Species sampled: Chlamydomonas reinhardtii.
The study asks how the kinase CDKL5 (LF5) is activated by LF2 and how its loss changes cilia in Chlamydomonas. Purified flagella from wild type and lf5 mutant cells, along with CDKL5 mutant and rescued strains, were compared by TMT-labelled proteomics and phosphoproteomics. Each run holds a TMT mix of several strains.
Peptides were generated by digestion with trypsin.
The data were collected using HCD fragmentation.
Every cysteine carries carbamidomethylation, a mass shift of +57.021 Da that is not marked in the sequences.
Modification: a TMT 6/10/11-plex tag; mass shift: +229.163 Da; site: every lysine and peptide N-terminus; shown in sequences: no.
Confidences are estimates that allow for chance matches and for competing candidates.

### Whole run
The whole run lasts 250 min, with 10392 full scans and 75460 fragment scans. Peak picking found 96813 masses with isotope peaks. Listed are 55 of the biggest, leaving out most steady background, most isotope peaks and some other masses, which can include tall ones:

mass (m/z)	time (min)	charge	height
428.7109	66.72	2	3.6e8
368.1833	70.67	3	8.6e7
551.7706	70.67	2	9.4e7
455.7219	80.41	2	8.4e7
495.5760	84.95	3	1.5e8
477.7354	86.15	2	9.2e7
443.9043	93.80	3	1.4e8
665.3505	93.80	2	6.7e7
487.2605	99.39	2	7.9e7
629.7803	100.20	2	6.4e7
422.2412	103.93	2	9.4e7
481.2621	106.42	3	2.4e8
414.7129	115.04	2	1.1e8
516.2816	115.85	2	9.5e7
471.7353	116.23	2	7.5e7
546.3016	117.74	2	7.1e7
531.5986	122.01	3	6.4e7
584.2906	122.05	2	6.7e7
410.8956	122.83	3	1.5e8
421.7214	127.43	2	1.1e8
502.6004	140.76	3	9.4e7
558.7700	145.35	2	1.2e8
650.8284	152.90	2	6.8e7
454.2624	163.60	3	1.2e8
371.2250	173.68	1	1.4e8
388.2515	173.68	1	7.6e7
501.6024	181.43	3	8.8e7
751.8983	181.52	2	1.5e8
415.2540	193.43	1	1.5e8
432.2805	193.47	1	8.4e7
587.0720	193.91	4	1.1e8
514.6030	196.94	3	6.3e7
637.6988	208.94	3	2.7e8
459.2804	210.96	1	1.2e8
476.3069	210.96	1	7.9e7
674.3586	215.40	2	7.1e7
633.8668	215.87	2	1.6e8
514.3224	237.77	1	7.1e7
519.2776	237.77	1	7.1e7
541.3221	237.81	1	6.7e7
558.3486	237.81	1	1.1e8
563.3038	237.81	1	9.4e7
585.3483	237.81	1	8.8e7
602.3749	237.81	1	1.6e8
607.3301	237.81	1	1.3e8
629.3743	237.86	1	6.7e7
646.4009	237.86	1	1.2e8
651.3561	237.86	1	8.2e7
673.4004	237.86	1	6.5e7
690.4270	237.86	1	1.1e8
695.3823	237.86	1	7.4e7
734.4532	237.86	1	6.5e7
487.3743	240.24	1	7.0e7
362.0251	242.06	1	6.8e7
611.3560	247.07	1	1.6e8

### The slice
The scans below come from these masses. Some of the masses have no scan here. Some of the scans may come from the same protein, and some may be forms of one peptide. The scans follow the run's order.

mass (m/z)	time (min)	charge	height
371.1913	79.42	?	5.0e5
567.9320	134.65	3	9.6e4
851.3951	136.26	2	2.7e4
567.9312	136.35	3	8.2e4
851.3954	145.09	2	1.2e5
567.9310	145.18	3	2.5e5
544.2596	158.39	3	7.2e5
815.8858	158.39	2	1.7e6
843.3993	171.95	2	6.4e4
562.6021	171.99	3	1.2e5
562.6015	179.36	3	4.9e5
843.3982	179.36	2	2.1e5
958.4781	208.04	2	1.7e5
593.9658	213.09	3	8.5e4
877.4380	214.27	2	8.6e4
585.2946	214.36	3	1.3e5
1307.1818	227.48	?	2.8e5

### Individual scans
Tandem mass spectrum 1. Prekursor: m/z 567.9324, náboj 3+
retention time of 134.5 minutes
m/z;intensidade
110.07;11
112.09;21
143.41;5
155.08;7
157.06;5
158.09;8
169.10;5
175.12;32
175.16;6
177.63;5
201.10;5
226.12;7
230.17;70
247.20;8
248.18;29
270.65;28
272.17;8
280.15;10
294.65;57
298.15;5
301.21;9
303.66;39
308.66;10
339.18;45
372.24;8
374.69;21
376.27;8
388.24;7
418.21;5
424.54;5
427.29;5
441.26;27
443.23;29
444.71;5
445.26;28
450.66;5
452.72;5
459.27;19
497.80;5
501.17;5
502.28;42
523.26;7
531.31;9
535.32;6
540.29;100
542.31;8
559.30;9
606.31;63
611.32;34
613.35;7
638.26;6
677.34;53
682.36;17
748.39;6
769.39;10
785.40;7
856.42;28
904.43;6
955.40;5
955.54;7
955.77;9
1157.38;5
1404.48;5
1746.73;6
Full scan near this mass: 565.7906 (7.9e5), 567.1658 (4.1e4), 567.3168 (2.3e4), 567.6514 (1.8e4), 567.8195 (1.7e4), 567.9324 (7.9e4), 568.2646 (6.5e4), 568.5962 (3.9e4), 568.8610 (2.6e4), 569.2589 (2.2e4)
Peptide: AASM(ox)AASSAAPGAAS(ph)R
Estimated confidence: 0.99
From: Uncharacterized protein (CHLRE_16g682850v5, A0A2K3CUY1)
Fragment matches: R-NH3 immonium (112.09) | internal-PG (155.08) | y1-NH3 (158.09) | internal-AP (169.10) | y1 (175.12) | internal-APG (226.12) | cleaved tag (230.17) | y6-H3PO4++ (270.65) | b1 (301.21) | b2 (372.24) | b3-H2O (441.26) | y5-H3PO4 (443.23) | b3 (459.27) | y6-H3PO4 (540.29) | b4-CH4SO (542.31) | b4 (606.31) | y7-H3PO4 (611.32) | b5-CH4SO (613.35) | y6 (638.26) | b5 (677.34) | y8-H3PO4 (682.36) | b6 (748.39) | y9-H3PO4 (769.39) | y10-H3PO4 (856.42) | b8-H2O (904.43)

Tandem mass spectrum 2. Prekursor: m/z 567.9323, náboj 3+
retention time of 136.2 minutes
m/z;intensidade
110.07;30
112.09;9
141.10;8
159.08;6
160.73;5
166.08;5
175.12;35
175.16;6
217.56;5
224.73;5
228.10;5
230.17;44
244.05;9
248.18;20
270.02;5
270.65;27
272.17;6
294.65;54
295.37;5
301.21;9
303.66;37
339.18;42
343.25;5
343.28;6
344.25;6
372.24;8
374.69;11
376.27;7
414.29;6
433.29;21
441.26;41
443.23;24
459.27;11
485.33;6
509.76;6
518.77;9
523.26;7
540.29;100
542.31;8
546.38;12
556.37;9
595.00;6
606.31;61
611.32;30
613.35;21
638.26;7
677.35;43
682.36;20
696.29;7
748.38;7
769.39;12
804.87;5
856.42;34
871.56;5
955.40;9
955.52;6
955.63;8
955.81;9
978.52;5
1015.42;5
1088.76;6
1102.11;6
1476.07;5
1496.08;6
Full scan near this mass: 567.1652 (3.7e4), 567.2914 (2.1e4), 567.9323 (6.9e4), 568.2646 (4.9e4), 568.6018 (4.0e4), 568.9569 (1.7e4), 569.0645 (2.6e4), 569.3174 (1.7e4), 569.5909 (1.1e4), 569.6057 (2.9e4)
The same precursor as scan 1, but 2 min later. Recurring here: that scan's b1, b2, b3, b4, b5, b6, y1 and y6.
Peptide: AASM(ox)AASSAAPGAAS(ph)R
Estimated confidence: 0.99
From: Uncharacterized protein (CHLRE_16g682850v5, A0A2K3CUY1)
Fragment matches: R-NH3 immonium (112.09) | internal-AS (159.08) | y1 (175.12) | cleaved tag (230.17) | y6-H3PO4++ (270.65) | b1 (301.21) | a2 (344.25) | b2 (372.24) | b3-H2O (441.26) | y5-H3PO4 (443.23) | b3 (459.27) | y6-H3PO4 (540.29) | b4-CH4SO (542.31) | b4 (606.31) | y7-H3PO4 (611.32) | b5-CH4SO (613.35) | y6 (638.26) | b5 (677.35) | y8-H3PO4 (682.36) | b6 (748.38) | y9-H3PO4 (769.39) | y10-H3PO4 (856.42)

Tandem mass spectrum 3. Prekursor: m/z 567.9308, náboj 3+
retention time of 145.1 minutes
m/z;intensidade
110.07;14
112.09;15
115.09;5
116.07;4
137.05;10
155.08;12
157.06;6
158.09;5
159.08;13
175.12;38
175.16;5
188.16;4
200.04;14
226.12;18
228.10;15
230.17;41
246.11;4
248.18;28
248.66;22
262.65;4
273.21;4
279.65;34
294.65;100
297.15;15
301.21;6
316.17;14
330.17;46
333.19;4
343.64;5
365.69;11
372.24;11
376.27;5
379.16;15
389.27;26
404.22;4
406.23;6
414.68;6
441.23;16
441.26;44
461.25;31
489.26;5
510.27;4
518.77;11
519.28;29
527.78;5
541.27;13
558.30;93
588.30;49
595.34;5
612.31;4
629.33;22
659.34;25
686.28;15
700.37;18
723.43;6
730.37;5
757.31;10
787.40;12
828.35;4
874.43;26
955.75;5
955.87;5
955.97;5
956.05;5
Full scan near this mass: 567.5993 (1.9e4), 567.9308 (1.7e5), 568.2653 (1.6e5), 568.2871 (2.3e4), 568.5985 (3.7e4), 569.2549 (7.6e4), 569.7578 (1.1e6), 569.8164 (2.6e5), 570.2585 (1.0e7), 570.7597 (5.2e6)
Same precursor as scan 2, but 9 min later. A modification may sit on another residue here, which would move the fragments between the two sites. The peaks in common include that scan's b1, b2 and y1.
Peptide: AAS(ph)M(ox)AASSAAPGAASR
Estimated confidence: 0.99
From: Uncharacterized protein (CHLRE_16g682850v5, A0A2K3CUY1)
Fragment matches: R-NH3 immonium (112.09) | internal-PG (155.08) | y1-NH3 (158.09) | internal-AS (159.08) | y1 (175.12) | internal-APG (226.12) | internal-ASS-H2O (228.10) | cleaved tag (230.17) | internal-ASS (246.11) | a1 (273.21) | y6++ (279.65) | internal-AAPG (297.15) | b1 (301.21) | y3 (333.19) | b2 (372.24) | y4 (404.22) | b3-H3PO4 (441.26) | y5 (461.25) | y6-NH3 (541.27) | y6 (558.30) | b4-H3PO4 (588.30) | y7-NH3 (612.31) | y7 (629.33) | b5-H3PO4 (659.34) | b4 (686.28) | y8 (700.37) | b6-H3PO4 (730.37) | b5 (757.31) | y9 (787.40) | b6 (828.35) | y10 (874.43)

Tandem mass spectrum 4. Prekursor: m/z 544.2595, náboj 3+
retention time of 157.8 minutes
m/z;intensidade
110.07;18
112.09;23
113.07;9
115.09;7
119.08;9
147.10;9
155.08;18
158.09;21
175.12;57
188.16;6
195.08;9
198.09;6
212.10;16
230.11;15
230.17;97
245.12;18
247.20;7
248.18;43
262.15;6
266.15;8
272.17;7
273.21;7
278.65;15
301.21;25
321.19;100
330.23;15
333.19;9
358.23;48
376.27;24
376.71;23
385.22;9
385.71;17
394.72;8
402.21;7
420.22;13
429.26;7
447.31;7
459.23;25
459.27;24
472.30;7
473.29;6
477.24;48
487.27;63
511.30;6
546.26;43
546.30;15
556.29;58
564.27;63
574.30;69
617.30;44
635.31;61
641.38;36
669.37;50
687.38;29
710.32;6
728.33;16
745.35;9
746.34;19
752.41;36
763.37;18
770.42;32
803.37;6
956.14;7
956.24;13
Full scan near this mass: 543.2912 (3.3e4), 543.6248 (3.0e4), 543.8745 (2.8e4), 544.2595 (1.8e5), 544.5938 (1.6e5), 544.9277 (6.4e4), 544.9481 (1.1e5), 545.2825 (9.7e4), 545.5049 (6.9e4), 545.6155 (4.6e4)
Peptide: QESLT(ph)QASGSASR
Estimated confidence: 0.95
From: Uncharacterized protein (CHLRE_16g682850v5, A0A2K3CUY1)
Fragment matches: R-NH3 immonium (112.09) | y1-NH3 (158.09) | y1 (175.12) | cleaved tag (230.17) | y2-NH3 (245.12) | y2 (262.15) | a1 (330.23) | y3 (333.19) | b1 (358.23) | y4-H2O (402.21) | y4 (420.22) | y5-H2O (459.23) | a2 (459.27) | y5 (477.24) | b2 (487.27) | y6-H2O (546.26) | a3 (546.30) | b3-H2O (556.29) | y6 (564.27) | b3 (574.30) | y7-H2O (617.30) | y7 (635.31) | b4-H2O (669.37) | b4 (687.38) | y8-H2O (745.35) | y8-NH3 (746.34) | y8 (763.37) | b5-H3PO4 (770.42)

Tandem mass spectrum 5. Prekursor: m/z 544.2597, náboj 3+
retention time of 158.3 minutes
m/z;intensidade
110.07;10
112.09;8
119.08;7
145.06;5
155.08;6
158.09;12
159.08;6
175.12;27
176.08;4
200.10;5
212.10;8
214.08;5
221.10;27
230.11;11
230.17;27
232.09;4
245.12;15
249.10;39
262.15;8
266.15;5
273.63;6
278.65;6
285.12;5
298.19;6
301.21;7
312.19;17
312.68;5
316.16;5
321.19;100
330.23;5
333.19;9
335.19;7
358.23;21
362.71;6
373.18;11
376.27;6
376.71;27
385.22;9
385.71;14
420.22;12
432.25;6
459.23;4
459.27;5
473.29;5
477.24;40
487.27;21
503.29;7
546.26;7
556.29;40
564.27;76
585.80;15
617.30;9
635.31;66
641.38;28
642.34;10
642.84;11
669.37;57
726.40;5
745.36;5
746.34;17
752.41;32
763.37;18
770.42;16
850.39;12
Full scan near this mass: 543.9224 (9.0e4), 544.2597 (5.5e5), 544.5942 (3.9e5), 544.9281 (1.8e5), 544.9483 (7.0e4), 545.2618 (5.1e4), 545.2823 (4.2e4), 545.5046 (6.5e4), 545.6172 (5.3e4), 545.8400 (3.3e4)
Same precursor as scan 4. A modification may sit on another residue here, which would move the fragments between the two sites. Shared peaks include that scan's y1, y2, y3, y4, y5, y6, y7 and y8.
Peptide: QES(ph)LTQASGSASR
Estimated confidence: 0.99
From: Uncharacterized protein (CHLRE_16g682850v5, A0A2K3CUY1)
Fragment matches: R-NH3 immonium (112.09) | internal-SG (145.06) | y1-NH3 (158.09) | internal-AS (159.08) | y1 (175.12) | internal-QA (200.10) | internal-TQ-H2O (212.10) | internal-SGS-H2O (214.08) | internal-TQ (230.11) | cleaved tag (230.17) | internal-SGS (232.09) | y2-NH3 (245.12) | y2 (262.15) | y6-H2O++ (273.63) | y3-NH3 (316.16) | a1 (330.23) | y3 (333.19) | b1 (358.23) | y8-H2O++ (373.18) | y4 (420.22) | y5-H2O (459.23) | a2 (459.27) | y5 (477.24) | b2 (487.27) | y6-H2O (546.26) | b3-H3PO4 (556.29) | y6 (564.27) | y7-H2O (617.30) | y7 (635.31) | b4-H3PO4 (669.37) | y8-H2O (745.36) | y8-NH3 (746.34) | y8 (763.37) | b5-H3PO4 (770.42) | b5-H2O (850.39)

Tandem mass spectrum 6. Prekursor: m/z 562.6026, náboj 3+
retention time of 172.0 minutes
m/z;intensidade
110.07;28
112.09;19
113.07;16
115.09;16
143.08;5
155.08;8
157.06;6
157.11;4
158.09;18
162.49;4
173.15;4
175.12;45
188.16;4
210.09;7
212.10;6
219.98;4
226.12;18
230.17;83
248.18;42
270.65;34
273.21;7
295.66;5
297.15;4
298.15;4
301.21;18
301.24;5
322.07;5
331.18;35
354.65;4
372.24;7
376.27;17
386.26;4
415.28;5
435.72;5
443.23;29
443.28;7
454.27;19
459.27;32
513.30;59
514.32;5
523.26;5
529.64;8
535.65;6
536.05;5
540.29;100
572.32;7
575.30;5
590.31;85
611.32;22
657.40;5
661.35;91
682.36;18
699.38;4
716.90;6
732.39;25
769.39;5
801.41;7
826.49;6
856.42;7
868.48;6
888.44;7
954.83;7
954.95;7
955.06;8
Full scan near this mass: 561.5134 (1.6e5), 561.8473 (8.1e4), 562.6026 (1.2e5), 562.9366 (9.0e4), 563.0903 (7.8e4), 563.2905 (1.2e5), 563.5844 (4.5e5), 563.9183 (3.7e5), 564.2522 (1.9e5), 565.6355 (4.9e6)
Compared with scan 3, the neutral mass is about 15.98 Da lighter. Recurring here: that scan's b1, b2 and y1.
Peptide: AASMAASSAAPGAAS(ph)R
Estimated confidence: 0.99
From: Uncharacterized protein (CHLRE_16g682850v5, A0A2K3CUY1)
Fragment matches: R-NH3 immonium (112.09) | internal-AA-CO (115.09) | internal-AA (143.08) | internal-PG (155.08) | y1-H2O (157.11) | y1-NH3 (158.09) | y1 (175.12) | internal-APG (226.12) | cleaved tag (230.17) | y6-H3PO4++ (270.65) | a1 (273.21) | internal-AAPG (297.15) | b1 (301.21) | b2 (372.24) | y5-H3PO4 (443.23) | b3 (459.27) | y6-H3PO4 (540.29) | b4 (590.31) | y7-H3PO4 (611.32) | b5 (661.35) | y8-H3PO4 (682.36) | b6 (732.39) | y9-H3PO4 (769.39) | b7-H2O (801.41) | y10-H3PO4 (856.42) | b8-H2O (888.44)

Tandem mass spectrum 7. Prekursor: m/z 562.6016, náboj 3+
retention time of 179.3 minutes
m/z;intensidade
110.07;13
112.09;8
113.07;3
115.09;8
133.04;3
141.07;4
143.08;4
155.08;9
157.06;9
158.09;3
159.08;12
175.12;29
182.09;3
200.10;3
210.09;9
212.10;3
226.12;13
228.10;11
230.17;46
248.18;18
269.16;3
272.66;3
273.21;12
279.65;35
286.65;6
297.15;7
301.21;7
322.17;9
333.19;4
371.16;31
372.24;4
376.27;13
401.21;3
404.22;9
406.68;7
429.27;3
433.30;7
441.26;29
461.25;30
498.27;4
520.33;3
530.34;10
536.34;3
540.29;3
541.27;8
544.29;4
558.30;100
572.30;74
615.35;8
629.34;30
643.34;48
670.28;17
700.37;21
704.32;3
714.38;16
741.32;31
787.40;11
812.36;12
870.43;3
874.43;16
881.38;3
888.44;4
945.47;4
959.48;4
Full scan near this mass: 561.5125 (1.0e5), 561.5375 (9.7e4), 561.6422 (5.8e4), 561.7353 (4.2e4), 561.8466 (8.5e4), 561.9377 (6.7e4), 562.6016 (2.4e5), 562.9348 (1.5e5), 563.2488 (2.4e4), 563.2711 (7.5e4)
The same precursor as scan 6, but 7 min later. A modification may sit on another residue here, which would move the fragments between the two sites. The peaks in common include scan 6's b1, b2 and y1.
Peptide: AAS(ph)MAASSAAPGAASR
Estimated confidence: 0.99
From: Uncharacterized protein (CHLRE_16g682850v5, A0A2K3CUY1)
Fragment matches: R-NH3 immonium (112.09) | internal-AA-CO (115.09) | internal-AS-H2O (141.07) | internal-AA (143.08) | internal-PG (155.08) | y1-NH3 (158.09) | internal-AS (159.08) | y1 (175.12) | internal-GAA (200.10) | internal-APG (226.12) | cleaved tag (230.17) | a1 (273.21) | y6++ (279.65) | internal-AAPG (297.15) | b1 (301.21) | y3 (333.19) | b2 (372.24) | y4 (404.22) | b3-H3PO4 (441.26) | y5 (461.25) | y6-H2O (540.29) | y6-NH3 (541.27) | y6 (558.30) | b4-H3PO4 (572.30) | y7 (629.34) | b5-H3PO4 (643.34) | b4 (670.28) | y8 (700.37) | b6-H3PO4 (714.38) | b5 (741.32) | y9 (787.40) | b6 (812.36) | y10 (874.43) | b7-H2O (881.38) | b8-H3PO4 (888.44) | y11 (945.47) | b9-H3PO4 (959.48)

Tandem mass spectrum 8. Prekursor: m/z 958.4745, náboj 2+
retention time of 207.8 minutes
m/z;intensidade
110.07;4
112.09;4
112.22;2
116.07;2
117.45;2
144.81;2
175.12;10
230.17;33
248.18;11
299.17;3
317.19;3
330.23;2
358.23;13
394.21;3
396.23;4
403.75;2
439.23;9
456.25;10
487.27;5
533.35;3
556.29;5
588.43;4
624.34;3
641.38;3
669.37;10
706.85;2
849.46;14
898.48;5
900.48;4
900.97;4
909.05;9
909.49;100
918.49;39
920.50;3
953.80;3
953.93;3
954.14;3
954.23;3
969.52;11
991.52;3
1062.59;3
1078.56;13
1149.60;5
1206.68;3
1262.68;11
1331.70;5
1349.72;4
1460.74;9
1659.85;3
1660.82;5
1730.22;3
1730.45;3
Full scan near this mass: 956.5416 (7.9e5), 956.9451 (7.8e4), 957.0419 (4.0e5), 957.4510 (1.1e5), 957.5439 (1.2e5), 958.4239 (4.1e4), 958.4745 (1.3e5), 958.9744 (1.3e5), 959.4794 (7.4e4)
Peptide: QES(ph)LASAAPAGPAPPSR
Estimated confidence: 0.99
From: Uncharacterized protein (CHLRE_16g682850v5, A0A2K3CUY1)
Fragment matches: R-NH3 immonium (112.09) | y1 (175.12) | cleaved tag (230.17) | a1 (330.23) | b1 (358.23) | internal-PAGPA (394.21) | y4-NH3 (439.23) | y4 (456.25) | b2 (487.27) | b3-H3PO4 (556.29) | y6 (624.34) | b4-H3PO4 (669.37) | y9 (849.46) | b7-H3PO4 (898.48) | precursor-H3PO4++ (909.49) | y10 (920.50) | b8-H3PO4 (969.52) | y11 (991.52) | y12 (1078.56) | y13 (1149.60) | y14 (1262.68) | y15-H3PO4 (1331.70) | y16-H3PO4 (1460.74)

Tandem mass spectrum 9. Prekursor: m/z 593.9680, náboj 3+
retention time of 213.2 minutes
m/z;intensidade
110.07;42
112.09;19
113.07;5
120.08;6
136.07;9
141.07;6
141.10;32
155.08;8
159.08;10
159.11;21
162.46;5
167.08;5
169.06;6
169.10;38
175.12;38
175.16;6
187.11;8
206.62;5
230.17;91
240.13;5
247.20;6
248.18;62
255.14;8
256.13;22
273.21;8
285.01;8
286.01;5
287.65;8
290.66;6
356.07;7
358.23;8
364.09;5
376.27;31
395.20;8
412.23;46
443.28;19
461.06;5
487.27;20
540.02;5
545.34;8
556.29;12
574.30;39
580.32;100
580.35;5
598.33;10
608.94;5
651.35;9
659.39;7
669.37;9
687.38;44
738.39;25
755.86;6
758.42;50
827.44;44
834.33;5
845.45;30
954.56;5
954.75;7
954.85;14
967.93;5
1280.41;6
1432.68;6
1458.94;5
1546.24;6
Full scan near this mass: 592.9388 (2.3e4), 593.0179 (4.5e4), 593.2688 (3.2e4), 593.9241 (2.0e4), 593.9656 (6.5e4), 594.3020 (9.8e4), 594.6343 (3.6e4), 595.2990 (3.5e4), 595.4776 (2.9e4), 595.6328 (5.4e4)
Peptide: QESLASVSAPAPAS(ph)R
Estimated confidence: 0.99
From: Uncharacterized protein (CHLRE_16g682850v5, A0A2K3CUY1)
Fragment matches: R-NH3 immonium (112.09) | internal-AS-H2O (141.07) | internal-AP-CO (141.10) | internal-AS (159.08) | internal-SV-CO (159.11) | internal-AP (169.10) | y1 (175.12) | internal-SV (187.11) | y4-H3PO4++ (206.62) | cleaved tag (230.17) | internal-APA (240.13) | internal-SAP (256.13) | y6-H3PO4++ (290.66) | b1 (358.23) | y4-H3PO4 (412.23) | b2 (487.27) | b3-H2O (556.29) | b3 (574.30) | y6-H3PO4 (580.32) | y7-H3PO4 (651.35) | a4 (659.39) | b4-H2O (669.37) | b4 (687.38) | y8-H3PO4 (738.39) | b5 (758.42) | b6-H2O (827.44) | b6 (845.45)

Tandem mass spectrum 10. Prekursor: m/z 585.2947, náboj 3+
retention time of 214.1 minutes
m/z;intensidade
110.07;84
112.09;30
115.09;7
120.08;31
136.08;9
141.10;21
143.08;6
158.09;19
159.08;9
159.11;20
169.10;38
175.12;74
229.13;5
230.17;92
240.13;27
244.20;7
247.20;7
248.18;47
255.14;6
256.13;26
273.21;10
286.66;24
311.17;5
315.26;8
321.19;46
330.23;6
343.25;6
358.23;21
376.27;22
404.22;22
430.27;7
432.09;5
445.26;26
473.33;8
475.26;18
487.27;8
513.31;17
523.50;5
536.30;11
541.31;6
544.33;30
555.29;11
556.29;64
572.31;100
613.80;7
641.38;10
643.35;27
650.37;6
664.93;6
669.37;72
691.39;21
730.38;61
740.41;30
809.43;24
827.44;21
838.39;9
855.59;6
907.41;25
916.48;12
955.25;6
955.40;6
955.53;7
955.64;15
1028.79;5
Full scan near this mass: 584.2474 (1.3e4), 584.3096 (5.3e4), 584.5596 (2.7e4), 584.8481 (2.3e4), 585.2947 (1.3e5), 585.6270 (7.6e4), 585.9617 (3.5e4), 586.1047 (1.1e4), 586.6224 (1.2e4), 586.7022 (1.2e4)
Peptide: QES(ph)LASVSAPAAASR
Estimated confidence: 0.99
From: Uncharacterized protein (CHLRE_16g682850v5, A0A2K3CUY1)
Fragment matches: R-NH3 immonium (112.09) | internal-AA-CO (115.09) | internal-AP-CO (141.10) | internal-AA (143.08) | y1-NH3 (158.09) | internal-AS (159.08) | internal-AP (169.10) | y1 (175.12) | y5-H2O++ (229.13) | cleaved tag (230.17) | internal-APA (240.13) | internal-SAP (256.13) | y6++ (286.66) | internal-APAA (311.17) | a1 (330.23) | b1 (358.23) | y4 (404.22) | y5 (475.26) | b2 (487.27) | y6-NH3 (555.29) | b3-H3PO4 (556.29) | y6 (572.31) | y7 (643.35) | b4-H3PO4 (669.37) | y8 (730.38) | b5-H3PO4 (740.41) | b6-H3PO4 (827.44) | b5 (838.39) | b6-H2O (907.41) | y10 (916.48)

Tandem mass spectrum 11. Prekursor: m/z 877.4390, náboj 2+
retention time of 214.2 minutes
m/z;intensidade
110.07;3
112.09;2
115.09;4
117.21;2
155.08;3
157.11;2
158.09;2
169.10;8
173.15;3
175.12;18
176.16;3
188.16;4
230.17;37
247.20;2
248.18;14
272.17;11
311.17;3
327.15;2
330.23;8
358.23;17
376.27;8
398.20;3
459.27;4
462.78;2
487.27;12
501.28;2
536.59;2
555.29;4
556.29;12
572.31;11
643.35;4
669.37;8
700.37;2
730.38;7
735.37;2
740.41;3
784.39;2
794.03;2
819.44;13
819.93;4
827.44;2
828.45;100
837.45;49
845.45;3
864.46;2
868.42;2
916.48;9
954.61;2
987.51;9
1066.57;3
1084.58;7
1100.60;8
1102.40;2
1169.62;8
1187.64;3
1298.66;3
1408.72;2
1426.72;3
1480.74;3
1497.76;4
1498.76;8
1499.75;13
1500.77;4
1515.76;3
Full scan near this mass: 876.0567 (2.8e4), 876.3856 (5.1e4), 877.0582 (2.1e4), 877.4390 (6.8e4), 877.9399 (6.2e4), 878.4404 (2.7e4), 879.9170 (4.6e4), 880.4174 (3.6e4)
The same neutral mass as scan 10, at another charge and at about the same time. Recurring here: scan 10's b1, b2, y1, y6, y7, y8 and y10.
Peptide: QES(ph)LASVSAPAAASR
Estimated confidence: 0.99
From: Uncharacterized protein (CHLRE_16g682850v5, A0A2K3CUY1)
Fragment matches: R-NH3 immonium (112.09) | y1-H2O (157.11) | y1-NH3 (158.09) | internal-AP (169.10) | y1 (175.12) | cleaved tag (230.17) | internal-APAA (311.17) | a1 (330.23) | b1 (358.23) | internal-PAAAS (398.20) | a2 (459.27) | b2 (487.27) | y6-NH3 (555.29) | b3-H3PO4 (556.29) | y6 (572.31) | y7 (643.35) | b4-H3PO4 (669.37) | y8 (730.38) | b5-H3PO4 (740.41) | b6-H3PO4 (827.44) | precursor-H3PO4++ (828.45) | precursor-H2O++ (868.42) | y10 (916.48) | y11 (987.51) | b9-H3PO4 (1084.58) | y12 (1100.60) | y13-H3PO4 (1169.62) | y14-H3PO4 (1298.66)

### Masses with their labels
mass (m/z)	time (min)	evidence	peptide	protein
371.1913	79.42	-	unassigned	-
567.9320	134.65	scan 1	AASM(ox)AASSAAPGAAS(ph)R	Uncharacterized protein (A0A2K3CUY1)
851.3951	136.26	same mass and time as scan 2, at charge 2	AASM(ox)AASSAAPGAAS(ph)R	Uncharacterized protein (A0A2K3CUY1)
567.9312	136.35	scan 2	AASM(ox)AASSAAPGAAS(ph)R	Uncharacterized protein (A0A2K3CUY1)
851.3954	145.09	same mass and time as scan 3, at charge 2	AAS(ph)M(ox)AASSAAPGAASR	Uncharacterized protein (A0A2K3CUY1)
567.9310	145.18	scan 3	AAS(ph)M(ox)AASSAAPGAASR	Uncharacterized protein (A0A2K3CUY1)
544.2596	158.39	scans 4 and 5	QES(ph)LTQASGSASR	Uncharacterized protein (A0A2K3CUY1)
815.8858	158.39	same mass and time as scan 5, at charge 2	QES(ph)LTQASGSASR	Uncharacterized protein (A0A2K3CUY1)
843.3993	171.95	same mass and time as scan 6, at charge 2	AASMAASSAAPGAAS(ph)R	Uncharacterized protein (A0A2K3CUY1)
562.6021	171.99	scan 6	AASMAASSAAPGAAS(ph)R	Uncharacterized protein (A0A2K3CUY1)
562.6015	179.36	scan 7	AAS(ph)MAASSAAPGAASR	Uncharacterized protein (A0A2K3CUY1)
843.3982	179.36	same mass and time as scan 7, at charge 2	AAS(ph)MAASSAAPGAASR	Uncharacterized protein (A0A2K3CUY1)
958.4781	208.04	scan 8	QES(ph)LASAAPAGPAPPSR	Uncharacterized protein (A0A2K3CUY1)
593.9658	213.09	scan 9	QESLASVSAPAPAS(ph)R	Uncharacterized protein (A0A2K3CUY1)
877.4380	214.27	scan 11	QES(ph)LASVSAPAAASR	Uncharacterized protein (A0A2K3CUY1)
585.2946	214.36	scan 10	QES(ph)LASVSAPAAASR	Uncharacterized protein (A0A2K3CUY1)
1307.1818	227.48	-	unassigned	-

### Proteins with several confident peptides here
- Scans 1, 2, 3, 4, 5, 6, 7, 8, 9, 10 and 11: 5 peptides of Uncharacterized protein (CHLRE_16g682850v5, A0A2K3CUY1). These scans cover residues 498-560 and 591-603 of its 864 residues.